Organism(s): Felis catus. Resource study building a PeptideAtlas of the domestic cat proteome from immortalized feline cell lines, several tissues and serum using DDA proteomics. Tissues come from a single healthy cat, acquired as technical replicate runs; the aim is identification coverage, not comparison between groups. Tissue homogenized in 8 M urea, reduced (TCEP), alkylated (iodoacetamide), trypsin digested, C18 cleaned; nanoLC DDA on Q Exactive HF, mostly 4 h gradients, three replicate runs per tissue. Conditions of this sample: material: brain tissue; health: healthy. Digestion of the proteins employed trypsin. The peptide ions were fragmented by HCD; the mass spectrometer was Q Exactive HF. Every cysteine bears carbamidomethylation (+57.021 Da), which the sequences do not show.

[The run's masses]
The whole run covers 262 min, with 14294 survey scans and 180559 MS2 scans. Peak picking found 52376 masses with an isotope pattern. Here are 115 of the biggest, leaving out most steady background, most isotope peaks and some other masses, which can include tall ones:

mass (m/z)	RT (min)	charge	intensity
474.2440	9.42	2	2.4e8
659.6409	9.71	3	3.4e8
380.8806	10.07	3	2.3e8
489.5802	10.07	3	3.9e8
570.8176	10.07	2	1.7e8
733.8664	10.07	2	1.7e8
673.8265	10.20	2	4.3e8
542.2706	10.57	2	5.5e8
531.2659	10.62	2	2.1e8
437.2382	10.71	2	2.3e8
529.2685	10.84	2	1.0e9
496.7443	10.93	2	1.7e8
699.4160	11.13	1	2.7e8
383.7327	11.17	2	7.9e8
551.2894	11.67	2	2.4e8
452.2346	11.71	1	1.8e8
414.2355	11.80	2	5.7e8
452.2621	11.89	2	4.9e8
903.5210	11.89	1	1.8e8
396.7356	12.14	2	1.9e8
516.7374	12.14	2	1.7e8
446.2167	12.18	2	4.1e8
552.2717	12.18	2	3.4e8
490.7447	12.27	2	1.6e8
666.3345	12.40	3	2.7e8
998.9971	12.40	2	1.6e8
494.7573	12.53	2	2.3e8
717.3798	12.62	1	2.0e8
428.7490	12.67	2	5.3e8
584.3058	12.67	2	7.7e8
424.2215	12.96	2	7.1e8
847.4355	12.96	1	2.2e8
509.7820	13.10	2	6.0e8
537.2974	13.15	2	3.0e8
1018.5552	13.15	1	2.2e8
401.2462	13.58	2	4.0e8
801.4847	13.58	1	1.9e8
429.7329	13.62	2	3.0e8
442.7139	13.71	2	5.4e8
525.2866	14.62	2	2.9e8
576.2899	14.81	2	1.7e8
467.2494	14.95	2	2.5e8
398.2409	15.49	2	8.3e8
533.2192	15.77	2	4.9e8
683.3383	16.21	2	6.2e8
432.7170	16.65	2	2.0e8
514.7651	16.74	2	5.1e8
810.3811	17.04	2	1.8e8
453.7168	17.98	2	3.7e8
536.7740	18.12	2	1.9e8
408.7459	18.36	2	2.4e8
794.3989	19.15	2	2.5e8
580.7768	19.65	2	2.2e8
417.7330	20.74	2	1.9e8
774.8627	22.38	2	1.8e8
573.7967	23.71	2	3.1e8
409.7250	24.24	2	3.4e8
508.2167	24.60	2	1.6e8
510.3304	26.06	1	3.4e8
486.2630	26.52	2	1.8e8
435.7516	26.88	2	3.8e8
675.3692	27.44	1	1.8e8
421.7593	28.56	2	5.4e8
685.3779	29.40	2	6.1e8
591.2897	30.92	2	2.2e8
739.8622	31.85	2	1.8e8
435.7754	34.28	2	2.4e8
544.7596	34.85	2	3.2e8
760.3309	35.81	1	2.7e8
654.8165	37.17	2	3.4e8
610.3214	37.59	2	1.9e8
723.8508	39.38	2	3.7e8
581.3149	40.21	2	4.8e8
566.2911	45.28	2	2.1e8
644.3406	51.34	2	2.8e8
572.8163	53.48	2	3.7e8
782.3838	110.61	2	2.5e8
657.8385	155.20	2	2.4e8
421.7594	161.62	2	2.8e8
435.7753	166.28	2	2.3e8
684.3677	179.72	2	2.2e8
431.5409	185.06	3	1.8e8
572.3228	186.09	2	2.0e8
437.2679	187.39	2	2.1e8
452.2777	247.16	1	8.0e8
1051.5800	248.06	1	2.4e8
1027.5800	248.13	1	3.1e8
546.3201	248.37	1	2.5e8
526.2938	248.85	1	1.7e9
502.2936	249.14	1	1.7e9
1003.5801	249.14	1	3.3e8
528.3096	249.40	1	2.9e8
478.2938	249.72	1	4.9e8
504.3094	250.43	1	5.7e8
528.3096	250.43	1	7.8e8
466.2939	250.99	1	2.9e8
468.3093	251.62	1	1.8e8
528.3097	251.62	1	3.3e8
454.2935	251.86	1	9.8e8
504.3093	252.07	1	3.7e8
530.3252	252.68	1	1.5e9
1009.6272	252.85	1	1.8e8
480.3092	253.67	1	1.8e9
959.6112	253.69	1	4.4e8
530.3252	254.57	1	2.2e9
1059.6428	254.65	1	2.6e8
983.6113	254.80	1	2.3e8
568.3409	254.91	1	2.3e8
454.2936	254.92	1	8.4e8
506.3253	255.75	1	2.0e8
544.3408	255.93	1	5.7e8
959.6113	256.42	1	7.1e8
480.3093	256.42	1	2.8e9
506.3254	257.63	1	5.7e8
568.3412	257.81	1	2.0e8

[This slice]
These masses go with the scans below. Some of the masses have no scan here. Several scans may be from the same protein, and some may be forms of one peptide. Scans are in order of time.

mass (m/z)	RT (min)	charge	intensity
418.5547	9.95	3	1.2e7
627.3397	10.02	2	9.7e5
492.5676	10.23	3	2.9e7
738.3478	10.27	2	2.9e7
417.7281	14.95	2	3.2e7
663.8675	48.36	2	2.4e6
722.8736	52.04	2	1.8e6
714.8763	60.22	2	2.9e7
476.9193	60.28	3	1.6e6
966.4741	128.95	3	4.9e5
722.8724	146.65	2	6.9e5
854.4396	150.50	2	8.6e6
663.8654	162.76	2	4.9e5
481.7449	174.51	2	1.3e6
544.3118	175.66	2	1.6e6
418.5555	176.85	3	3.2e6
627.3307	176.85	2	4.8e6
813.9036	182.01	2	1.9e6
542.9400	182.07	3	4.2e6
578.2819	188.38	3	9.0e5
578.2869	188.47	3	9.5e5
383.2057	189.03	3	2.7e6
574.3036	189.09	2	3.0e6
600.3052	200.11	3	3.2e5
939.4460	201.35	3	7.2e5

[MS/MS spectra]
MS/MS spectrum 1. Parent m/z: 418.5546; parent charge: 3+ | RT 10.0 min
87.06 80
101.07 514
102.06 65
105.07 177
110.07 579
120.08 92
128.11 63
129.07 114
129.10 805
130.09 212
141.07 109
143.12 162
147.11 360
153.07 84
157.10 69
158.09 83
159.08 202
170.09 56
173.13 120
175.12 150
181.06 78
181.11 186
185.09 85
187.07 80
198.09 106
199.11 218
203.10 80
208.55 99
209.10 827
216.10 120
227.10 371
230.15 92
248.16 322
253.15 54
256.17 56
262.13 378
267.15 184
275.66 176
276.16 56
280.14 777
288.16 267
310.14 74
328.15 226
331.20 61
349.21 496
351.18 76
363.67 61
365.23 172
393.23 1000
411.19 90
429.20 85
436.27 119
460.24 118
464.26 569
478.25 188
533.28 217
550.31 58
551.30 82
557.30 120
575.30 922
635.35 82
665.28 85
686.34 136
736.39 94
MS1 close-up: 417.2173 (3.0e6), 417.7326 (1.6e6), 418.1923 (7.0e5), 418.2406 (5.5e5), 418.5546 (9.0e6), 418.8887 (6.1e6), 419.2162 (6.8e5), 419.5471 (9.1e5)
Interpreted peaks: 147.11 is y1 +K, 248.16 is y2 +T, 349.21 is y3 +T, 478.25 is y4 +E, 575.30 is y5 +P, 288.16 is y5^2, 209.10 is b2 +HA, 280.14 is b3 +A, 393.23 is b4 +L, 464.26 is b5 +A, 129.10 is y1-H2O, 130.09 is y1-NH3, 230.15 is y2-H2O, 331.20 is y3-H2O, 460.24 is y4-H2O, 557.30 is y5-H2O, 686.34 is y6-NH3, 262.13 is b3-H2O, 533.28 is b6-H2O, 267.15 is b6-H2O^2, 181.11 is a2, 365.23 is a4, 436.27 is a5, 141.07 is internal-AS-H2O, 159.08 is internal-AS, 185.09 is internal-TT-H2O, 198.09 is internal-SQ-H2O, 199.11 is internal-PE-CO, 203.10 is internal-TT, 216.10 is internal-SQ, 227.10 is internal-PE, 256.17 is internal-AAL, 310.14 is internal-PET-H2O, 328.15 is internal-PET, 429.20 is internal-PETT, 101.07 is immonium Q, 102.06 is immonium E, 110.07 is immonium H
Match: HAALASQPETTK
ID confidence: 99%
From: Microtubule-associated protein (MAP2, A0ABI7YUH5)

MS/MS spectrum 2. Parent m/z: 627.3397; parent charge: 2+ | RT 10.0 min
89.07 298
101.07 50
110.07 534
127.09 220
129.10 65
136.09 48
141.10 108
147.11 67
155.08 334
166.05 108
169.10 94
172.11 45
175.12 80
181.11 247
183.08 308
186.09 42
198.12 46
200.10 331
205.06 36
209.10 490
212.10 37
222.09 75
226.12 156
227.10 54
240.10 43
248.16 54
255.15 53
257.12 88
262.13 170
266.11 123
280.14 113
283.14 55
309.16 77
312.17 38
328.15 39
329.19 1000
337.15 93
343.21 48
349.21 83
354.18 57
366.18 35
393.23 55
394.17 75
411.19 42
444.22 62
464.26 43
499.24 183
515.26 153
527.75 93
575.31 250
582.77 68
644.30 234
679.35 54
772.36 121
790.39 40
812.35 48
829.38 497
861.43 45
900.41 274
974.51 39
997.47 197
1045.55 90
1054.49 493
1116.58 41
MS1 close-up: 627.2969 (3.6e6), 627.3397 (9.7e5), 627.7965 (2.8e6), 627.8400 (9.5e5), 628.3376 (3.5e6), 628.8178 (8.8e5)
The same neutral mass as scan 1, at another charge and at about the same time. Recurring here: that scan's b2, b3, b4, b5, y1, y2, y3 and y5.
Interpreted peaks: 147.11 is y1 +K, 248.16 is y2 +T, 349.21 is y3 +T, 575.31 is y5 +PE, 790.39 is y7 +SQ, 861.43 is y8 +A, 974.51 is y9 +L, 1045.55 is y10 +A, 1116.58 is y11 +A, 209.10 is b2 +HA, 280.14 is b3 +A, 393.23 is b4 +L, 464.26 is b5 +A, 679.35 is b7 +SQ, 129.10 is y1-H2O, 262.13 is b3-H2O, 444.22 is b9-H2O^2, 181.11 is a2, 328.15 is internal-PET, 101.07 is immonium Q, 110.07 is immonium H
Match: HAALASQPETTK
ID confidence: 90%
From: Microtubule-associated protein (MAP2, A0ABI7YUH5)

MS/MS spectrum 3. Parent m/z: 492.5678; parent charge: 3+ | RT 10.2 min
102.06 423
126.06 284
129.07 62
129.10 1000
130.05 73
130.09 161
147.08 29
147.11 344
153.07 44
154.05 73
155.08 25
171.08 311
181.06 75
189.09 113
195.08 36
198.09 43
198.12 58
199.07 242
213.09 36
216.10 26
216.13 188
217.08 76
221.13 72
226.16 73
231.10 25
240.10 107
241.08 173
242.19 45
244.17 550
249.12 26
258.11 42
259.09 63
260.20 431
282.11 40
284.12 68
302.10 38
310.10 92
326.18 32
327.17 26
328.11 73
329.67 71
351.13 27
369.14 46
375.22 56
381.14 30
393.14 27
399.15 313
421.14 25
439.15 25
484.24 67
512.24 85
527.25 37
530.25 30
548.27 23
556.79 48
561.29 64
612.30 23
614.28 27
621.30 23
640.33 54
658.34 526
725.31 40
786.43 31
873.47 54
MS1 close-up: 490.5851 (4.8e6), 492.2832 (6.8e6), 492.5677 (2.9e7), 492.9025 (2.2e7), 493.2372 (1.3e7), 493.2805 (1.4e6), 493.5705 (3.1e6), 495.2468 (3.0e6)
Interpreted peaks: 147.11 is y1 +K, 260.20 is y2 +L, 375.22 is y3 +D, 561.29 is y5 +GE, 658.34 is y6 +P, 329.67 is y6^2, 786.43 is y7 +K, 873.47 is y8 +S, 217.08 is b2 +ES, 129.10 is y1-H2O, 130.09 is y1-NH3, 242.19 is y2-H2O, 640.33 is y6-H2O, 556.79 is y10-H2O^2, 621.30 is y11-H2O^2, 199.07 is b2-H2O, 328.11 is b3-H2O, 102.06 is a1, 189.09 is a2, 284.12 is internal-PGE, 302.10 is internal-GED, 399.15 is internal-PGED, 512.24 is internal-PGEDL
Match: ESEEQSKPGEDLK
ID confidence: 99%
From: Microtubule-associated protein (MAP2, A0ABI7YUH5)

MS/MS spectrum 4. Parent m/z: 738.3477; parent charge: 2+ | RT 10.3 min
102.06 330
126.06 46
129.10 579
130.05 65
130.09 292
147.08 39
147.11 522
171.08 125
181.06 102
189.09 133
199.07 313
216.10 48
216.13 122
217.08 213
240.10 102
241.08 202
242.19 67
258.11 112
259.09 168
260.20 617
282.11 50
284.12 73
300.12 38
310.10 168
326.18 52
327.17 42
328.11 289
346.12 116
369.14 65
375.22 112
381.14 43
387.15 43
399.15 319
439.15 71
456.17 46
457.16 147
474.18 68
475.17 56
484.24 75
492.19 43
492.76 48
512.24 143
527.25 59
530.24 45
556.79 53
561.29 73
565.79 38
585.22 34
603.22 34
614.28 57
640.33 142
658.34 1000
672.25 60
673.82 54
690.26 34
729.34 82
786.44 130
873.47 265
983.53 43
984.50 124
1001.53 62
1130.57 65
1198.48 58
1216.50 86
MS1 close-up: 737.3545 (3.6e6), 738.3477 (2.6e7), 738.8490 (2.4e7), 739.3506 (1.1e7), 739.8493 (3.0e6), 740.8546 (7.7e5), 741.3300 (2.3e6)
Same neutral mass as scan 3, at another charge and at about the same time. Shared peaks include scan 3's b2, y1, y2, y3, y5, y6, y7 and y8.
Interpreted peaks: 147.11 is y1 +K, 260.20 is y2 +L, 375.22 is y3 +D, 561.29 is y5 +GE, 658.34 is y6 +P, 786.44 is y7 +K, 873.47 is y8 +S, 1001.53 is y9 +Q, 1130.57 is y10 +E, 565.79 is y10^2, 673.82 is y12^2 +SE, 217.08 is b2 +ES, 346.12 is b3 +E, 475.17 is b4 +E, 603.22 is b5 +Q, 690.26 is b6 +S, 1216.50 is b11, 129.10 is y1-H2O, 130.09 is y1-NH3, 242.19 is y2-H2O, 640.33 is y6-H2O, 984.50 is y9-NH3, 492.76 is y9-NH3^2, 556.79 is y10-H2O^2, 199.07 is b2-H2O, 328.11 is b3-H2O, 457.16 is b4-H2O, 585.22 is b5-H2O, 672.25 is b6-H2O, 1198.48 is b11-H2O, 102.06 is a1, 189.09 is a2, 729.34 is prec-H2O^2, 216.10 is internal-QS, 216.13 is internal-SK, 240.10 is internal-EQ-H2O, 241.08 is internal-EE-H2O, 258.11 is internal-EQ, 259.09 is internal-EE, 284.12 is internal-PGE, 399.15 is internal-PGED, 474.18 is internal-SEEQ, 512.24 is internal-PGEDL
Match: ESEEQSKPGEDLK
ID confidence: 99%
From: Microtubule-associated protein (MAP2, A0ABI7YUH5)

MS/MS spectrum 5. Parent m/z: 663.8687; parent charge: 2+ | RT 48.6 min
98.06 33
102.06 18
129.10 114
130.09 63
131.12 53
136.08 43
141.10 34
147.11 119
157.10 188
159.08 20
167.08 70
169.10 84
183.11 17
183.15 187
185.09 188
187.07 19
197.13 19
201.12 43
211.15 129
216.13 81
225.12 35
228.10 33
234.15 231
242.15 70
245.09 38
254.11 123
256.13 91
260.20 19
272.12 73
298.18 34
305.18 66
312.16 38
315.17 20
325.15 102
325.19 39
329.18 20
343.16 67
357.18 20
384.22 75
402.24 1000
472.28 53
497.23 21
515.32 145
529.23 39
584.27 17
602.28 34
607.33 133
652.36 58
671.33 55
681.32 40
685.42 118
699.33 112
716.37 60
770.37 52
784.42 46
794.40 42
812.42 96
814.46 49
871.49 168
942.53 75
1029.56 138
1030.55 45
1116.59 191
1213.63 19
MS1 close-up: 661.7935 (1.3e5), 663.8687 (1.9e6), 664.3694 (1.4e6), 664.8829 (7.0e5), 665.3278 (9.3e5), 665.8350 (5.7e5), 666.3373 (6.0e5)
Interpreted peaks: 147.11 is y1 +K, 234.15 is y2 +S, 305.18 is y3 +A, 402.24 is y4 +P, 515.32 is y5 +L, 685.42 is y7 +GL, 814.46 is y8 +E, 871.49 is y9 +G, 942.53 is y10 +A, 1029.56 is y11 +S, 1116.59 is y12 +S, 1213.63 is y13 +P, 607.33 is y13^2, 211.15 is b2 +IP, 298.18 is b3 +S, 699.33 is b8, 812.42 is b9 +L, 129.10 is y1-H2O, 130.09 is y1-NH3, 216.13 is y2-H2O, 384.22 is y4-H2O, 681.32 is b8-H2O, 794.40 is b9-H2O, 183.15 is a2, 671.33 is a8, 784.42 is a9, 141.10 is internal-PA-CO, 157.10 is internal-PS-CO, 159.08 is internal-SA, 167.08 is internal-PS-H2O, 169.10 is internal-PA, 185.09 is internal-PS, 187.07 is internal-GE, 254.11 is internal-PSS-H2O, 256.13 is internal-PAS, 272.12 is internal-PSS, 343.16 is internal-PSSA, 357.18 is internal-GEGL, 529.23 is internal-PSSAGE, 102.06 is immonium E
Match: IPSSAGEGLLPASK
ID confidence: 99%
From: Microtubule-associated protein (MAP2, A0ABI7YUH5)

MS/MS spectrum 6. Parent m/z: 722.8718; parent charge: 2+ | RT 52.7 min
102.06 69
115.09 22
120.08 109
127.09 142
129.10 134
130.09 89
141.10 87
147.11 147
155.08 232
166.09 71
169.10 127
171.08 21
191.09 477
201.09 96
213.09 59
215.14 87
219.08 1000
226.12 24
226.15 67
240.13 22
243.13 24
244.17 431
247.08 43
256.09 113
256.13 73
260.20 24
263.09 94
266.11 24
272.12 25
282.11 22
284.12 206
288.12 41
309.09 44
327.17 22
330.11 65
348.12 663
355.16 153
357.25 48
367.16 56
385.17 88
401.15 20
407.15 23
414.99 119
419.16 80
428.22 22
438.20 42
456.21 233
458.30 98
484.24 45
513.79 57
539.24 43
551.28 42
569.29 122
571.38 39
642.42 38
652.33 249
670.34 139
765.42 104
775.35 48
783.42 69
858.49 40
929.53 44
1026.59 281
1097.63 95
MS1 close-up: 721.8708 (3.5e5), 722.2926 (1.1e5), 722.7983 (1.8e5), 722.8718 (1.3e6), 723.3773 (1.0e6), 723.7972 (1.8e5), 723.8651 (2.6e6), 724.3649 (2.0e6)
Interpreted peaks: 147.11 is y1 +K, 244.17 is y2 +P, 357.25 is y3 +L, 458.30 is y4 +T, 571.38 is y5 +I, 642.42 is y6 +A, 858.49 is y8 +SE, 929.53 is y9 +A, 1026.59 is y10 +P, 513.79 is y10^2, 1097.63 is y11 +A, 219.08 is b2 +M[+15.9949]A, 348.12 is b3 +E, 419.16 is b4 +A, 129.10 is y1-H2O, 130.09 is y1-NH3, 226.15 is y2-H2O, 155.08 is b2-CH4SO, 284.12 is b3-CH4SO, 330.11 is b3-H2O, 355.16 is b4-CH4SO, 401.15 is b4-H2O, 191.09 is a2, 141.10 is internal-AP-CO, 169.10 is internal-AP, 201.09 is internal-AE, 215.14 is internal-IT, 240.13 is internal-APA, 256.13 is internal-PAS, 272.12 is internal-AEA, 288.12 is internal-ASE, 327.17 is internal-APAS, 385.17 is internal-PASE, 456.21 is internal-PASEA, 569.29 is internal-PASEAI, 102.06 is immonium E
Match: M[+15.9949]AEAPASEAITLPK
ID confidence: 99%
From: Microtubule-associated protein (MAP2, A0ABI7YUH5)

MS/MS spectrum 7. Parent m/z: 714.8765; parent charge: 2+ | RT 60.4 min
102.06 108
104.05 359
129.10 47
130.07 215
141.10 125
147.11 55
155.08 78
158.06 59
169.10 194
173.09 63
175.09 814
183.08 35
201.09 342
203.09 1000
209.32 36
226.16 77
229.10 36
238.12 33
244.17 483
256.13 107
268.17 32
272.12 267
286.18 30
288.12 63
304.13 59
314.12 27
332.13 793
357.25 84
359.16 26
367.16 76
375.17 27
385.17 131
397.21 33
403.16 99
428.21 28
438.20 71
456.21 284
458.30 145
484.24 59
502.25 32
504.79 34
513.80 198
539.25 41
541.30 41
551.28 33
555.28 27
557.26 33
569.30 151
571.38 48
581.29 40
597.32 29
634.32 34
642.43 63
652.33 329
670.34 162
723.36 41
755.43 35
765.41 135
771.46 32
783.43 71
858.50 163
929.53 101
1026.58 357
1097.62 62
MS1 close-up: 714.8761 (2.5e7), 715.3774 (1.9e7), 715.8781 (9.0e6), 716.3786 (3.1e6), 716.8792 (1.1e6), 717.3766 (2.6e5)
Compared with scan 6, the neutral mass is about 15.99 Da lighter. Shared peaks include that scan's y3, y4, y5, y8, y9, y10, y10^2 and y11. Shifted by that mass: that scan's b2 to 203.09, b3 to 332.13, b4 to 403.16.
Interpreted peaks: 147.11 is y1 +K, 244.17 is y2 +P, 357.25 is y3 +L, 458.30 is y4 +T, 571.38 is y5 +I, 771.46 is y7 +EA, 858.50 is y8 +S, 929.53 is y9 +A, 1026.58 is y10 +P, 513.80 is y10^2, 1097.62 is y11 +A, 203.09 is b2 +MA, 332.13 is b3 +E, 403.16 is b4 +A, 129.10 is y1-H2O, 226.16 is y2-H2O, 504.79 is y10-H2O^2, 314.12 is b3-H2O, 175.09 is a2, 304.13 is a3, 375.17 is a4, 141.10 is internal-AP-CO, 169.10 is internal-AP, 173.09 is internal-AE-CO, 183.08 is internal-AE-H2O, 201.09 is internal-AE, 238.12 is internal-PAS-H2O, 256.13 is internal-PAS, 268.17 is internal-AIT-H2O, 272.12 is internal-AEA, 286.18 is internal-AIT, 288.12 is internal-ASE, 359.16 is internal-ASEA, 385.17 is internal-PASE, 456.21 is internal-PASEA, 569.30 is internal-PASEAI, 102.06 is immonium E, 104.05 is immonium M
Match: MAEAPASEAITLPK
ID confidence: 99%
From: Microtubule-associated protein (MAP2, A0ABI7YUH5)

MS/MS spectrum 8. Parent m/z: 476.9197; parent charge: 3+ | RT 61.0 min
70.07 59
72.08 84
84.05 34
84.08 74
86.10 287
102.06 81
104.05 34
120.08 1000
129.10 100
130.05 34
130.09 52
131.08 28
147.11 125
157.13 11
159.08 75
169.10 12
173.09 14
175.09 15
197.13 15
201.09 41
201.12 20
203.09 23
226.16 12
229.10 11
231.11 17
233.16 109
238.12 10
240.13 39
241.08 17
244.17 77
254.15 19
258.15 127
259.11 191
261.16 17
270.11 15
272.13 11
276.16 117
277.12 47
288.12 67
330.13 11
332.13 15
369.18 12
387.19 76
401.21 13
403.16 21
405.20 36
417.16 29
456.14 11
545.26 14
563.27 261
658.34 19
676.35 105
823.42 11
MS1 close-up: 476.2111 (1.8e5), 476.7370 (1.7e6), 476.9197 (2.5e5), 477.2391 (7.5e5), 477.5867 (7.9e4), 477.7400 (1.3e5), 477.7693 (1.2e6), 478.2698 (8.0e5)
The same neutral mass as scan 7, in a different charge state. Recurring here: that scan's b2, b3, b4, y1 and y2.
Interpreted peaks: 147.11 is y1 +K, 244.17 is y2 +P, 203.09 is b2 +MA, 332.13 is b3 +E, 403.16 is b4 +A, 129.10 is y1-H2O, 130.09 is y1-NH3, 226.16 is y2-H2O, 175.09 is a2, 70.07 is immonium P, 84.05 is immonium E-H2O, 84.08 is immonium K-NH3, 86.10 is immonium L/I, 102.06 is immonium E, 104.05 is immonium M
Match: MAEAPASEAITLPK
ID confidence: 90%
From: Microtubule-associated protein (MAP2, A0ABI7YUH5)

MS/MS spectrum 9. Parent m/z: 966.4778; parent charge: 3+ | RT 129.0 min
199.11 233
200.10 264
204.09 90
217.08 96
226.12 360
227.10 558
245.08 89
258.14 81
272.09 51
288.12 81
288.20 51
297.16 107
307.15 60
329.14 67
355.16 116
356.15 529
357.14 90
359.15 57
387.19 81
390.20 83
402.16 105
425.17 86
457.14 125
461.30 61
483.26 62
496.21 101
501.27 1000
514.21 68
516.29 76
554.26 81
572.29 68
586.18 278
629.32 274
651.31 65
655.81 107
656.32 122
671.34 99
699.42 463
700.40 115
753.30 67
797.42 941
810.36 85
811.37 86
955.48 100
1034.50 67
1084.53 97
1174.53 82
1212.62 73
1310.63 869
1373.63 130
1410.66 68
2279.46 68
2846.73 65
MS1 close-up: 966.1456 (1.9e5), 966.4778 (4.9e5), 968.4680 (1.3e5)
Interpreted peaks: 501.27 is y4, 629.32 is y6 +GA, 797.42 is y8 +PA, 955.48 is y10 +SA, 1084.53 is y11 +E, 1310.63 is y13 +PE, 655.81 is y13^2, 258.14 is b3 +GLS, 387.19 is b4 +E, 671.34 is b7 +GQV, 1174.53 is b12, 1373.63 is b14 +AQ, 483.26 is y4-H2O, 1410.66 is y28-H2O^2, 554.26 is b6-H2O, 199.11 is internal-PE-CO, 200.10 is internal-AQ, 217.08 is internal-SE, 226.12 is internal-PQ, 227.10 is internal-PE, 288.12 is internal-SAE, 297.16 is internal-APQ, 355.16 is internal-PQE, 356.15 is internal-PEE, 359.15 is internal-SAEA, 402.16 is internal-SEGQ, 514.21 is internal-PEESA, 656.32 is y13^2 13C
Match: GLSEGQVESSAEAQIVPEESAPAGAPQEK as its M+2 isotope
ID confidence: 90%
From: Microtubule-associated protein (MAP2, A0ABI7YUH5)

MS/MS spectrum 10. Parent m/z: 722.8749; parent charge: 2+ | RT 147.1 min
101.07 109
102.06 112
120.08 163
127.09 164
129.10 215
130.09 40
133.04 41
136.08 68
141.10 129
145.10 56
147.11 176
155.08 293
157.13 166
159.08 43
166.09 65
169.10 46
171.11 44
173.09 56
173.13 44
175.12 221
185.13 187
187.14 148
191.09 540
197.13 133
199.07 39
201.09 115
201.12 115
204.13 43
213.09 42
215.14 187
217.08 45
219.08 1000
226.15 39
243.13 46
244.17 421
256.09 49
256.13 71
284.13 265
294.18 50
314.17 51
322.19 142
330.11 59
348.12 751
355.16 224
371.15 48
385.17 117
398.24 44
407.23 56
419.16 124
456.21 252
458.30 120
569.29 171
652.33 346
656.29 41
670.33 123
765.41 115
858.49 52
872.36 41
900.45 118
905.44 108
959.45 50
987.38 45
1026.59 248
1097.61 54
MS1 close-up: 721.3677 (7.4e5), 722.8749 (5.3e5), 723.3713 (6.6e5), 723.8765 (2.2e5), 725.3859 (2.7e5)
The same precursor as scan 6, but 94 min later. Recurring here: scan 6's b3, b4, y1, y2, y4, y8, y10 and y11.
Interpreted peaks: 147.11 is y1 +K, 244.17 is y2 +P, 458.30 is y4 +TL, 858.49 is y8, 1026.59 is y10 +PA, 1097.61 is y11 +A, 219.08 is b2 +M[+15.9949]A, 348.12 is b3 +E, 419.16 is b4 +A, 129.10 is y1-H2O, 130.09 is y1-NH3, 226.15 is y2-H2O, 155.08 is b2-CH4SO, 284.13 is b3-CH4SO, 330.11 is b3-H2O, 355.16 is b4-CH4SO, 191.09 is a2, 256.13 is internal-PAS, 314.17 is internal-EAI, 385.17 is internal-PASE, 456.21 is internal-PASEA, 569.29 is internal-PASEAI, 102.06 is immonium E
Match: M[+15.9949]AEAPASEAITLPK
ID confidence: 99%
From: Microtubule-associated protein (MAP2, A0ABI7YUH5)

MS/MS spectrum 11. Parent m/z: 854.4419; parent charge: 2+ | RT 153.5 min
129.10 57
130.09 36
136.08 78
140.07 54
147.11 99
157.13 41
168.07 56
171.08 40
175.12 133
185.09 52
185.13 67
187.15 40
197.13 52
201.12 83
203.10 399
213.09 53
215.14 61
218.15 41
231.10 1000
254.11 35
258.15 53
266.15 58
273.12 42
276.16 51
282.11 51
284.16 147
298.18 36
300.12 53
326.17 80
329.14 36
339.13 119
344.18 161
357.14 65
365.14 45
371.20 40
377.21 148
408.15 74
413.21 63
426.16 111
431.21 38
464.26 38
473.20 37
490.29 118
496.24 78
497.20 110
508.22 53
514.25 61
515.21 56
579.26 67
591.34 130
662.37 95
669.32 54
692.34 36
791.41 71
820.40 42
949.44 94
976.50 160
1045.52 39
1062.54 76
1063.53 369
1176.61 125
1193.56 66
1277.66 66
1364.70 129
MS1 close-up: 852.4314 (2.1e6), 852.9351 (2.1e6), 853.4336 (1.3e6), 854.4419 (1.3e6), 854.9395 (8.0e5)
Interpreted peaks: 147.11 is y1 +K, 276.16 is y2 +E, 377.21 is y3 +T, 490.29 is y4 +L, 591.34 is y5 +T, 662.37 is y6 +A, 791.41 is y7 +E, 976.50 is y9 +GQ, 1063.53 is y10 +S, 1176.61 is y11 +L, 1277.66 is y12 +T, 1364.70 is y13 +S, 231.10 is b2 +TE, 344.18 is b3 +I, 431.21 is b4 +S, 129.10 is y1-H2O, 130.09 is y1-NH3, 258.15 is y2-H2O, 1045.52 is y10-H2O, 213.09 is b2-H2O, 326.17 is b3-H2O, 413.21 is b4-H2O, 514.25 is b5-H2O, 203.10 is a2, 187.15 is internal-TL-CO, 197.13 is internal-TL-H2O, 201.12 is internal-IS, 215.14 is internal-TL, 273.12 is internal-SGQ, 329.14 is internal-QEA
Match: TEISTLSGQEATLTEK
ID confidence: 99%
From: Microtubule-associated protein (MAP2, A0ABI7YUH5)

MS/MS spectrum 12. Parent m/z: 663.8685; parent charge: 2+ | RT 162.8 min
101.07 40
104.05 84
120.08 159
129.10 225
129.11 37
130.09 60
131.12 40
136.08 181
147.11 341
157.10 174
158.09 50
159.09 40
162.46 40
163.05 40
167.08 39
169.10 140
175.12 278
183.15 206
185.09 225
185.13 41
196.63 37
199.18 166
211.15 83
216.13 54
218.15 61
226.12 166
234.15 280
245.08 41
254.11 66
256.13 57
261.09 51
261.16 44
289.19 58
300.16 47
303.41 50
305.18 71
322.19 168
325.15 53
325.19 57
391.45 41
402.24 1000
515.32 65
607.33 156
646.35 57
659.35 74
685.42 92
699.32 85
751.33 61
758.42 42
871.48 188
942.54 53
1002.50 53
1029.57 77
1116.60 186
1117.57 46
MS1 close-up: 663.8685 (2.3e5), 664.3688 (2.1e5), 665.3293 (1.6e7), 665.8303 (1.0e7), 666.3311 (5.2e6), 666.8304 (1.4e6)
Same precursor as scan 5, but 114 min later. Recurring here: scan 5's y3, y4, y5, y7, y9, y11, y12 and y13^2.
Interpreted peaks: 147.11 is y1 +K, 234.15 is y2 +S, 305.18 is y3 +A, 402.24 is y4 +P, 515.32 is y5 +L, 685.42 is y7 +GL, 871.48 is y9 +GE, 1029.57 is y11 +SA, 1116.60 is y12 +S, 607.33 is y13^2 +P, 211.15 is b2 +IP, 699.32 is b8, 129.10 is y1-H2O, 130.09 is y1-NH3, 216.13 is y2-H2O, 183.15 is a2, 157.10 is internal-PS-CO, 167.08 is internal-PS-H2O, 169.10 is internal-PA, 185.09 is internal-PS, 256.13 is internal-PAS, 300.16 is internal-EGL
Match: IPSSAGEGLLPASK
ID confidence: 99%
From: Microtubule-associated protein (MAP2, A0ABI7YUH5)

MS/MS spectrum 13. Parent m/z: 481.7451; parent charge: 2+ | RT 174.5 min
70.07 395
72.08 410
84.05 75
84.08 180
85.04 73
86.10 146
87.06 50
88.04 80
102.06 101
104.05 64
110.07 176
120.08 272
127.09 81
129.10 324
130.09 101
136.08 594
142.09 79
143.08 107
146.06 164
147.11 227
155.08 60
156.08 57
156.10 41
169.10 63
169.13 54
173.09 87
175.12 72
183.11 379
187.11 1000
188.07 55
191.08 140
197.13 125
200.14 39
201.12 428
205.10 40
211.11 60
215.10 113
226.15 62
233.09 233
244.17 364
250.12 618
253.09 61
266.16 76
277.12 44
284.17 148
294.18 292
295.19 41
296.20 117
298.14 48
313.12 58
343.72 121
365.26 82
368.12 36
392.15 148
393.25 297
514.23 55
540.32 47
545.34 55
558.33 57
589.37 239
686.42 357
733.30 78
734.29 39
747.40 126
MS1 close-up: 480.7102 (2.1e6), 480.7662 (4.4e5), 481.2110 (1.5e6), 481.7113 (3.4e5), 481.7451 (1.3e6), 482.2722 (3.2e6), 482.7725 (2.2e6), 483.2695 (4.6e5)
Interpreted peaks: no ion series assigned
Match: none found

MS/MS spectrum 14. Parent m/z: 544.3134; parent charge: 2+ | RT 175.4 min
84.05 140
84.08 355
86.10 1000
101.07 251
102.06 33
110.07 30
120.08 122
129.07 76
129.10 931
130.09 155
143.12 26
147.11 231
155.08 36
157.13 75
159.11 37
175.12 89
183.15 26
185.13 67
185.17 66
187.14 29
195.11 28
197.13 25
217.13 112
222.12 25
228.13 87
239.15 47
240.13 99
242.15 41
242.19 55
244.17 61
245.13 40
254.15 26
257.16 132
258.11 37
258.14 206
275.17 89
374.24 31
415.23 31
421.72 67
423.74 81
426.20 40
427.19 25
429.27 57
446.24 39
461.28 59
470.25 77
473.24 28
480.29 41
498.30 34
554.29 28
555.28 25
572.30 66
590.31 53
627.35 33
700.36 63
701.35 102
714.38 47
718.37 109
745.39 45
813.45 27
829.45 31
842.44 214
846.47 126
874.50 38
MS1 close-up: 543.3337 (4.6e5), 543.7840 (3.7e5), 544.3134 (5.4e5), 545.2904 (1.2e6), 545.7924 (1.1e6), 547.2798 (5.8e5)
Interpreted peaks: 147.11 is y1 +K, 275.17 is y2 +Q, 374.24 is y3 +V, 461.28 is y4 +S, 590.31 is y5 +E, 718.37 is y6 +Q, 846.47 is y7 +K, 423.74 is y7^2, 480.29 is y8^2 +I, 129.07 is b2 +GA, 242.15 is b3 +I, 498.30 is b5 +KQ, 627.35 is b6 +E, 714.38 is b7 +S, 813.45 is b8 +V, 129.10 is y1-H2O, 130.09 is y1-NH3, 257.16 is y2-H2O, 258.14 is y2-NH3, 572.30 is y5-H2O, 700.36 is y6-H2O, 701.35 is y6-NH3, 829.45 is y7-NH3, 415.23 is y7-NH3^2, 101.07 is a2, 157.13 is internal-AI-CO, 185.13 is internal-AI, 228.13 is internal-VQ, 242.19 is internal-IK, 258.11 is internal-QE, 473.24 is internal-KQES, 84.05 is immonium E-H2O, 84.08 is immonium K-NH3, 86.10 is immonium L/I, 102.06 is immonium E
Match: GAIKQESVQK
ID confidence: 99%
From: Microtubule-associated protein (MAP2, A0ABI7YUH5)

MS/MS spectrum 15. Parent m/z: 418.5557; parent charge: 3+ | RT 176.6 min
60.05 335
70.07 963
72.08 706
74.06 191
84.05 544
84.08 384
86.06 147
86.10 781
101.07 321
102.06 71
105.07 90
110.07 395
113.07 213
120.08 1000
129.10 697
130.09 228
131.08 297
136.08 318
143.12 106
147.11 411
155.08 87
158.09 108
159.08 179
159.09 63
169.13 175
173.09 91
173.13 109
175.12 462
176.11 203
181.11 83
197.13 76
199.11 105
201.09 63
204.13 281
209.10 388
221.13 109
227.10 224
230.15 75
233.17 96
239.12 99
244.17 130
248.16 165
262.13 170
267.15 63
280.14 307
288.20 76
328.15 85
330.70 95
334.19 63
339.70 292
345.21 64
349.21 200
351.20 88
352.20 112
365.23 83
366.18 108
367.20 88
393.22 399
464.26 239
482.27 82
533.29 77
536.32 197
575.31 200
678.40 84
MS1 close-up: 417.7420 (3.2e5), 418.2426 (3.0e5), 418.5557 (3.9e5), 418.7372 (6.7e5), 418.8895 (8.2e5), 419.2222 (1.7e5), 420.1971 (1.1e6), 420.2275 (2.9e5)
The same precursor as scan 1, but 167 min later. Recurring here: scan 1's b2, b3, b4, b5, y1, y2, y3 and y5.
Interpreted peaks: 147.11 is y1 +K, 74.06 is y1^2, 248.16 is y2 +T, 349.21 is y3 +T, 575.31 is y5 +PE, 209.10 is b2 +HA, 280.14 is b3 +A, 393.22 is b4 +L, 464.26 is b5 +A, 129.10 is y1-H2O, 130.09 is y1-NH3, 230.15 is y2-H2O, 262.13 is b3-H2O, 533.29 is b6-H2O, 267.15 is b6-H2O^2, 181.11 is a2, 365.23 is a4, 328.15 is internal-PET, 60.05 is immonium S, 70.07 is immonium P, 84.05 is immonium E-H2O, 84.08 is immonium K-NH3, 86.10 is immonium L/I, 101.07 is immonium Q, 102.06 is immonium E, 110.07 is immonium H
Match: HAALASQPETTK
ID confidence: 99%
From: Microtubule-associated protein (MAP2, A0ABI7YUH5)

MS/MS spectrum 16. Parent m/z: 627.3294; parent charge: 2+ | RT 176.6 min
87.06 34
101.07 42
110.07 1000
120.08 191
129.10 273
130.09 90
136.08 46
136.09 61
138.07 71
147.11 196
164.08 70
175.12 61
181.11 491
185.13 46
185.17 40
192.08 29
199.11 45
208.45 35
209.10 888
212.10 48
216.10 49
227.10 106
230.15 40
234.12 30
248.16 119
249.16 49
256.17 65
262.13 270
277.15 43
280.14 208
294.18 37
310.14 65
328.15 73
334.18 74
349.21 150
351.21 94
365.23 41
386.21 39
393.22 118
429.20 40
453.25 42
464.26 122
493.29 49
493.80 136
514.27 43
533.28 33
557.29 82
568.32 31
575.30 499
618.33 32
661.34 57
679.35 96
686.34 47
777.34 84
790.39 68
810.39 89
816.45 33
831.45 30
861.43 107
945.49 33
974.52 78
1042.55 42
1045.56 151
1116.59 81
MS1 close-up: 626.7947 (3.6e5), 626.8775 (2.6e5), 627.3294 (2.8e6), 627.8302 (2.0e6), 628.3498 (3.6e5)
The same neutral mass as scan 15, in a different charge state and at about the same time. The peaks in common include scan 15's b2, b3, b4, b5, y1, y2, y3 and y5.
Interpreted peaks: 147.11 is y1 +K, 248.16 is y2 +T, 349.21 is y3 +T, 575.30 is y5 +PE, 790.39 is y7 +SQ, 861.43 is y8 +A, 974.52 is y9 +L, 1045.56 is y10 +A, 1116.59 is y11 +A, 209.10 is b2 +HA, 280.14 is b3 +A, 393.22 is b4 +L, 464.26 is b5 +A, 679.35 is b7 +SQ, 129.10 is y1-H2O, 130.09 is y1-NH3, 230.15 is y2-H2O, 557.29 is y5-H2O, 686.34 is y6-NH3, 262.13 is b3-H2O, 533.28 is b6-H2O, 661.34 is b7-H2O, 181.11 is a2, 365.23 is a4, 618.33 is prec-H2O^2, 185.13 is internal-AL, 199.11 is internal-PE-CO, 216.10 is internal-SQ, 227.10 is internal-PE, 256.17 is internal-AAL, 310.14 is internal-PET-H2O, 328.15 is internal-PET, 429.20 is internal-PETT, 101.07 is immonium Q, 110.07 is immonium H
Match: HAALASQPETTK
ID confidence: 99%
From: Microtubule-associated protein (MAP2, A0ABI7YUH5)

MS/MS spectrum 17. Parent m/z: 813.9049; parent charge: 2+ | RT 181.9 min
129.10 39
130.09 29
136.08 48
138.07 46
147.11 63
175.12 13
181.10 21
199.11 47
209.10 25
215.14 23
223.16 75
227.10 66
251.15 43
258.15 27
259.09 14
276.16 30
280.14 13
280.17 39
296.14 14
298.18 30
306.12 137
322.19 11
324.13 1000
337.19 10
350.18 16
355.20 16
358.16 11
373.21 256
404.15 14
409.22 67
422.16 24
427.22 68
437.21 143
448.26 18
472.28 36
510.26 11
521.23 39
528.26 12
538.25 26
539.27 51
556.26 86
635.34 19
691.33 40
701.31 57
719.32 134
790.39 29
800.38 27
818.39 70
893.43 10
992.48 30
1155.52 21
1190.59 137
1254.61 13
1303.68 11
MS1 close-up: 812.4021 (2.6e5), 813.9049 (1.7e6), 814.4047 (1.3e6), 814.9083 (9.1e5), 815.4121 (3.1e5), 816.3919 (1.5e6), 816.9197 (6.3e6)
Interpreted peaks: 147.11 is y1 +K, 276.16 is y2 +E, 373.21 is y3 +P, 472.28 is y4 +V, 635.34 is y5 +Y, 893.43 is y7 +EE, 1190.59 is y10 +PTV, 1303.68 is y11 +I, 324.13 is b3 +DAH, 437.21 is b4 +I, 992.48 is b9, 1155.52 is b10 +Y, 129.10 is y1-H2O, 130.09 is y1-NH3, 258.15 is y2-H2O, 355.20 is y3-H2O, 306.12 is b3-H2O, 296.14 is a3, 409.22 is a4, 181.10 is internal-PT-H2O, 199.11 is internal-PT, 209.10 is internal-AH, 223.16 is internal-HI-CO, 227.10 is internal-PE, 251.15 is internal-HI, 259.09 is internal-EE, 280.17 is internal-PTV-H2O, 298.18 is internal-PTV, 322.19 is internal-AHI, 358.16 is internal-VEE, 404.15 is internal-EEY-H2O, 422.16 is internal-EEY, 427.22 is internal-PTVE, 521.23 is internal-VEEY, 556.26 is internal-PTVEE, 719.32 is internal-PTVEEY, 136.08 is immonium Y
Match: DAHIPTVEEYVPEK
ID confidence: 99%
From: Microtubule-associated protein (MAP2, A0ABI7YUH5)

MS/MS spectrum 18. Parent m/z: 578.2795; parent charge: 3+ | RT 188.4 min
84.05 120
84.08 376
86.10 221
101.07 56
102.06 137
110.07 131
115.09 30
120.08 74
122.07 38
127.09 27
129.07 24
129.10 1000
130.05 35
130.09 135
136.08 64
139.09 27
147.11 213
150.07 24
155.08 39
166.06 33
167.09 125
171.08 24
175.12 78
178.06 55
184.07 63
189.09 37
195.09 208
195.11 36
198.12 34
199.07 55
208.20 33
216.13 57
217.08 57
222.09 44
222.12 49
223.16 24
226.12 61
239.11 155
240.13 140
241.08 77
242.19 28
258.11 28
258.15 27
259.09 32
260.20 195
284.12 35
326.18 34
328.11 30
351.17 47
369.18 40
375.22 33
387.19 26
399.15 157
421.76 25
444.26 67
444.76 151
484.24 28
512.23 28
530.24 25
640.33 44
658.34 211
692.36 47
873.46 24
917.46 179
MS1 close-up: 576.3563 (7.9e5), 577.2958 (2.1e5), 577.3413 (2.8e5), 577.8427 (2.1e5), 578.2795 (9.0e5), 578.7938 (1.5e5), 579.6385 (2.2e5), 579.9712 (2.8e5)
Against scan 3, this peptide measures about 257.14 Da heavier. The peaks in common include that scan's y1, y2, y3, y6 and y8.
Interpreted peaks: 147.11 is y1 +K, 260.20 is y2 +L, 375.22 is y3 +D, 658.34 is y6 +PGE, 873.46 is y8 +SK, 258.15 is b2 +EK, 387.19 is b3 +E, 129.10 is y1-H2O, 130.09 is y1-NH3, 242.19 is y2-H2O, 640.33 is y6-H2O, 240.13 is b2-H2O, 369.18 is b3-H2O, 102.06 is a1, 284.12 is internal-PGE, 399.15 is internal-PGED, 512.23 is internal-PGEDL, 84.05 is immonium E-H2O, 84.08 is immonium K-NH3, 86.10 is immonium L/I, 101.07 is immonium Q
Match: EKESEEQSKPGEDLK
ID confidence: 99%
From: Microtubule-associated protein (MAP2, A0ABI7YUH5)

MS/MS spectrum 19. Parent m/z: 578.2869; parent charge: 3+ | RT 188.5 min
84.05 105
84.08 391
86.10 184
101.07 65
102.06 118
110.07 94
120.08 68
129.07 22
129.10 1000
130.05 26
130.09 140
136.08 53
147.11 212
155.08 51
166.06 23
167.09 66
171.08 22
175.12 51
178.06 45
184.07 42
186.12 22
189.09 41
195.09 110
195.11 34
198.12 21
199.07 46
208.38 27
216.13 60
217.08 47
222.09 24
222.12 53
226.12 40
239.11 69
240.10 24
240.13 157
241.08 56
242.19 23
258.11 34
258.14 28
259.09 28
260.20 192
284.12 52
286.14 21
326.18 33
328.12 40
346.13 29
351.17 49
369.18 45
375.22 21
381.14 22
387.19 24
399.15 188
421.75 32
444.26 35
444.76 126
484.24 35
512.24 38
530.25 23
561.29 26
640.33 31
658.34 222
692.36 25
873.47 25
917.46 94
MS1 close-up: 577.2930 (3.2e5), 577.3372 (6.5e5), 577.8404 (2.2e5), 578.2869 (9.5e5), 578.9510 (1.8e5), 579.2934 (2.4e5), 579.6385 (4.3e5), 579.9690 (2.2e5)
The same precursor as scan 18 and at about the same time. The peaks in common include that scan's b2, b3, y1, y2, y3, y6 and y8.
Interpreted peaks: 147.11 is y1 +K, 260.20 is y2 +L, 375.22 is y3 +D, 561.29 is y5 +GE, 658.34 is y6 +P, 873.47 is y8 +SK, 258.14 is b2 +EK, 387.19 is b3 +E, 129.10 is y1-H2O, 130.09 is y1-NH3, 242.19 is y2-H2O, 640.33 is y6-H2O, 240.13 is b2-H2O, 102.06 is a1, 284.12 is internal-PGE, 328.12 is internal-ESE-H2O, 346.13 is internal-ESE, 399.15 is internal-PGED, 512.24 is internal-PGEDL, 84.05 is immonium E-H2O, 84.08 is immonium K-NH3, 86.10 is immonium L/I, 101.07 is immonium Q
Match: EKESEEQSKPGEDLK
ID confidence: 99%
From: Microtubule-associated protein (MAP2, A0ABI7YUH5)

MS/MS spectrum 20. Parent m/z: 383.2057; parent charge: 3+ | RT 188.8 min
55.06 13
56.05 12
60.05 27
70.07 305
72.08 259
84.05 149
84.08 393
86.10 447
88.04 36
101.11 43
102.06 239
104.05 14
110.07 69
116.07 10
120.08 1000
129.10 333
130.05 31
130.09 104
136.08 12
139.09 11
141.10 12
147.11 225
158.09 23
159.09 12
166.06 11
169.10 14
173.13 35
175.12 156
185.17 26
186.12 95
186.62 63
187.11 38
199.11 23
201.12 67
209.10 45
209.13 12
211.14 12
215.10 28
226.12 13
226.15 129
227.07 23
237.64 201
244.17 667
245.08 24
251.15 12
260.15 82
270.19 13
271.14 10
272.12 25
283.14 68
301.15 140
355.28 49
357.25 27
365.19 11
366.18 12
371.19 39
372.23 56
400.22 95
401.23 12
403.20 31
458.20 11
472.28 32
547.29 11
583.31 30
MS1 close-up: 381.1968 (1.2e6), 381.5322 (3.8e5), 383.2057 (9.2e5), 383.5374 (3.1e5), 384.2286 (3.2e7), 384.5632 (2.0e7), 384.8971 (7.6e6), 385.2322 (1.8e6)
Interpreted peaks: 147.11 is y1 +K, 244.17 is y2 +P, 357.25 is y3 +I, 472.28 is y4 +D, 186.12 is b2 +GK, 301.15 is b3 +D, 400.22 is b4 +V, 547.29 is b5 +F, 129.10 is y1-H2O, 130.09 is y1-NH3, 226.15 is y2-H2O, 583.31 is y5-H2O, 366.18 is y6-NH3^2, 169.10 is b2-NH3, 283.14 is b3-H2O, 372.23 is a4, 187.11 is internal-DV-CO, 211.14 is internal-IP, 215.10 is internal-DV, 227.07 is internal-ED-H2O, 245.08 is internal-ED, 70.07 is immonium P, 72.08 is immonium V, 84.05 is immonium E-H2O, 84.08 is immonium K-NH3, 86.10 is immonium L/I, 88.04 is immonium D, 101.11 is immonium K, 102.06 is immonium E, 120.08 is immonium F
Match: GKDVFEDIPK
ID confidence: 99%
From: Microtubule-associated protein (MAP2, A0ABI7YUH5)

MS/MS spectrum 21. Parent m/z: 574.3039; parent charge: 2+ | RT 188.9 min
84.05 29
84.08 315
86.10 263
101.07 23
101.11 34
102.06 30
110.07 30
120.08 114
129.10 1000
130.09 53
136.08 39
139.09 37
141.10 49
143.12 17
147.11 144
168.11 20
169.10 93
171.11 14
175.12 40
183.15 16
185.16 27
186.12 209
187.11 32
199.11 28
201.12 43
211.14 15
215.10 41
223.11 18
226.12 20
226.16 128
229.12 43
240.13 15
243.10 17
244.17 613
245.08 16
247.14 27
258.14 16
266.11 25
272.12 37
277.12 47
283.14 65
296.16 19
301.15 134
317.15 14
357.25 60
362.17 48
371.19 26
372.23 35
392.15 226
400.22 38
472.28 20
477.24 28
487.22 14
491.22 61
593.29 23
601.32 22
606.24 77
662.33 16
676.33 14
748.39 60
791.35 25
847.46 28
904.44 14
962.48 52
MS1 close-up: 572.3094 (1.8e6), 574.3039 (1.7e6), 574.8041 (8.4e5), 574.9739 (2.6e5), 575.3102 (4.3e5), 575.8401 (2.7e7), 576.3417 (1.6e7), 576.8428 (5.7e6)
The same neutral mass as scan 20, in a different charge state and at about the same time. The peaks in common include that scan's b2, b3, b4, y1, y2, y3 and y4.
Interpreted peaks: 147.11 is y1 +K, 244.17 is y2 +P, 357.25 is y3 +I, 472.28 is y4 +D, 601.32 is y5 +E, 748.39 is y6 +F, 847.46 is y7 +V, 962.48 is y8 +D, 186.12 is b2 +GK, 301.15 is b3 +D, 400.22 is b4 +V, 676.33 is b6 +FE, 791.35 is b7 +D, 904.44 is b8 +I, 129.10 is y1-H2O, 130.09 is y1-NH3, 226.16 is y2-H2O, 168.11 is b2-H2O, 169.10 is b2-NH3, 283.14 is b3-H2O, 372.23 is a4, 183.15 is internal-IP-CO, 187.11 is internal-DV-CO, 201.12 is internal-DI-CO, 211.14 is internal-IP, 215.10 is internal-DV, 229.12 is internal-DI, 245.08 is internal-ED, 247.14 is internal-VF, 277.12 is internal-FE, 362.17 is internal-DVF, 392.15 is internal-FED, 491.22 is internal-DVFE, 84.05 is immonium E-H2O, 84.08 is immonium K-NH3, 86.10 is immonium L/I, 101.11 is immonium K, 102.06 is immonium E, 120.08 is immonium F
Match: GKDVFEDIPK
ID confidence: 99%
From: Microtubule-associated protein (MAP2, A0ABI7YUH5)

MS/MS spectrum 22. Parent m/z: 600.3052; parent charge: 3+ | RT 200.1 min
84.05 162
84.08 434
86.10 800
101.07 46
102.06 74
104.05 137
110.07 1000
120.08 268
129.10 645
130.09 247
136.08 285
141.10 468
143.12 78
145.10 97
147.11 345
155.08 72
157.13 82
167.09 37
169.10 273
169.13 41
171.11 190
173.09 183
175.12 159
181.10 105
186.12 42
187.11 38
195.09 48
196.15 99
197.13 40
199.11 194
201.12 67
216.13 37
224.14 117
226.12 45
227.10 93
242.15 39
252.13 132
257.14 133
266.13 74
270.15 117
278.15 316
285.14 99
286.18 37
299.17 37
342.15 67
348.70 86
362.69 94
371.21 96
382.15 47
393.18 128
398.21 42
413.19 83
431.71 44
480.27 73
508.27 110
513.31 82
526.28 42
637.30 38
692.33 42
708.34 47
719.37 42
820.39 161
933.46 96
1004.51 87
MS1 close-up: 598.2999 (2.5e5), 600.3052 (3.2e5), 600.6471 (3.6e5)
Interpreted peaks: 147.11 is y1 +K, 278.15 is y2 +M, 393.18 is y3 +D, 692.33 is y6 +GLE, 820.39 is y8 +GA, 933.46 is y9 +L, 1004.51 is y10 +A, 169.10 is b2 +AP, 270.15 is b3 +T, 398.21 is b8^2, 129.10 is y1-H2O, 130.09 is y1-NH3, 252.13 is b3-H2O, 141.10 is a2, 242.15 is a3, 143.12 is internal-LG-CO, 145.10 is internal-TA-CO, 155.08 is internal-TA-H2O, 167.09 is internal-GH-CO, 171.11 is internal-LG, 173.09 is internal-TA, 181.10 is internal-PT-H2O, 195.09 is internal-GH, 199.11 is internal-PT, 266.13 is internal-GHA, 286.18 is internal-TAL, 299.17 is internal-LGAG, 342.15 is internal-FGH, 413.19 is internal-FGHA, 84.05 is immonium E-H2O, 84.08 is immonium K-NH3, 86.10 is immonium L/I, 102.06 is immonium E, 104.05 is immonium M, 110.07 is immonium H, 120.08 is immonium F
Match: APTALFGHALGAGLEDMK
ID confidence: 99%
From: Microtubule-associated protein (MAP2, A0ABI7YUH5)

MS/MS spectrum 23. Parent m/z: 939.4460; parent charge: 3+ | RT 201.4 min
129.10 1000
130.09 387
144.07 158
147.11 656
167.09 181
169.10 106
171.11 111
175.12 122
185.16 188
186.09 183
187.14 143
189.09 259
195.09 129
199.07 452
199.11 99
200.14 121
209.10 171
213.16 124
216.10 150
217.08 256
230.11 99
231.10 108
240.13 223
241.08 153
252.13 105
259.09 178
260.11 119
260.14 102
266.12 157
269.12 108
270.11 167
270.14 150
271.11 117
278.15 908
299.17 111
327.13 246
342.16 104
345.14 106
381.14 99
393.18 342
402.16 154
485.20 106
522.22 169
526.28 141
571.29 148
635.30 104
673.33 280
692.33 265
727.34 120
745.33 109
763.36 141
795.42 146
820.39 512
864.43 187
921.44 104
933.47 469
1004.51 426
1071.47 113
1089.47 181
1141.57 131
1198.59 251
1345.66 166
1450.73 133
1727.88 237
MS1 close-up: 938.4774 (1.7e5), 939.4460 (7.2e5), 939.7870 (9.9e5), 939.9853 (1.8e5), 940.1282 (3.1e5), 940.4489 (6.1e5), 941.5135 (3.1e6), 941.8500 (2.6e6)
Against scan 22, this peptide measures about 1017.42 Da heavier. Shared peaks include that scan's y1, y2, y3, y6, y8, y9 and y10.
Interpreted peaks: 147.11 is y1 +K, 278.15 is y2 +M, 393.18 is y3 +D, 522.22 is y4 +E, 692.33 is y6 +GL, 763.36 is y7 +A, 820.39 is y8 +G, 933.47 is y9 +L, 1004.51 is y10 +A, 1141.57 is y11 +H, 571.29 is y11^2, 1198.59 is y12 +G, 1345.66 is y13 +F, 673.33 is y13^2, 1727.88 is y17, 864.43 is y17^2, 217.08 is b2 +DT, 345.14 is b3 +Q, 402.16 is b4 +G, 1089.47 is b10, 129.10 is y1-H2O, 130.09 is y1-NH3, 260.14 is y2-H2O, 199.07 is b2-H2O, 327.13 is b3-H2O, 485.20 is b5-H2O, 1071.47 is b10-H2O, 727.34 is b14-H2O^2, 189.09 is a2, 167.09 is internal-GH-CO, 169.10 is internal-AP, 171.11 is internal-LG, 186.09 is internal-QG, 195.09 is internal-GH, 199.11 is internal-PT, 200.14 is internal-KA, 209.10 is internal-HA, 230.11 is internal-TQ, 231.10 is internal-TE, 241.08 is internal-EE-H2O, 252.13 is internal-APT-H2O, 259.09 is internal-EE, 266.12 is internal-GHA, 270.14 is internal-APT, 299.17 is internal-LGAG, 342.16 is internal-FGH
Match: DTQGTEEEKAPTALFGHALGAGLEDMK
ID confidence: 99%
From: Microtubule-associated protein (MAP2, A0ABI7YUH5)

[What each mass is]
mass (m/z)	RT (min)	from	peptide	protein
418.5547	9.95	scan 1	HAALASQPETTK	MAP2
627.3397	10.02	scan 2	HAALASQPETTK	MAP2
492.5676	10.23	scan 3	ESEEQSKPGEDLK	MAP2
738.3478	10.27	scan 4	ESEEQSKPGEDLK	MAP2
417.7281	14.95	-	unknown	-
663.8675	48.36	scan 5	IPSSAGEGLLPASK	MAP2
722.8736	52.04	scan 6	M[+15.9949]AEAPASEAITLPK	MAP2
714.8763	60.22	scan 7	MAEAPASEAITLPK	MAP2
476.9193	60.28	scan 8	MAEAPASEAITLPK	MAP2
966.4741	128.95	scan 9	GLSEGQVESSAEAQIVPEESAPAGAPQEK as its M+2 isotope	MAP2
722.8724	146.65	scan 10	M[+15.9949]AEAPASEAITLPK	MAP2
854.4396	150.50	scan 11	TEISTLSGQEATLTEK	MAP2
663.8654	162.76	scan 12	IPSSAGEGLLPASK	MAP2
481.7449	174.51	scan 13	unknown	-
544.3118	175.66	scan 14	GAIKQESVQK	MAP2
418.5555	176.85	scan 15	HAALASQPETTK	MAP2
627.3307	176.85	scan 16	HAALASQPETTK	MAP2
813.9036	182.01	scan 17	DAHIPTVEEYVPEK	MAP2
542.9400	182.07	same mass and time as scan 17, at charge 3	DAHIPTVEEYVPEK	MAP2
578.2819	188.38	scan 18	EKESEEQSKPGEDLK	MAP2
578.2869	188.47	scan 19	EKESEEQSKPGEDLK	MAP2
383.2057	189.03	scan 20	GKDVFEDIPK	MAP2
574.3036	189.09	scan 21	GKDVFEDIPK	MAP2
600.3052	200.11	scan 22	APTALFGHALGAGLEDMK	MAP2
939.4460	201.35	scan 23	DTQGTEEEKAPTALFGHALGAGLEDMK	MAP2

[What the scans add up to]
- Scans 1, 2, 3, 4, 5, 6, 7, 8, 9, 10, 11, 12, 14, 15, 16, 17, 18, 19, 20, 21, 22 and 23: 12 peptides of Microtubule-associated protein (MAP2, A0ABI7YUH5). These scans cover residues 266-294, 308-321, 342-368, 375-401, 457-466, 542-569 and 576-601 of its 2001 residues.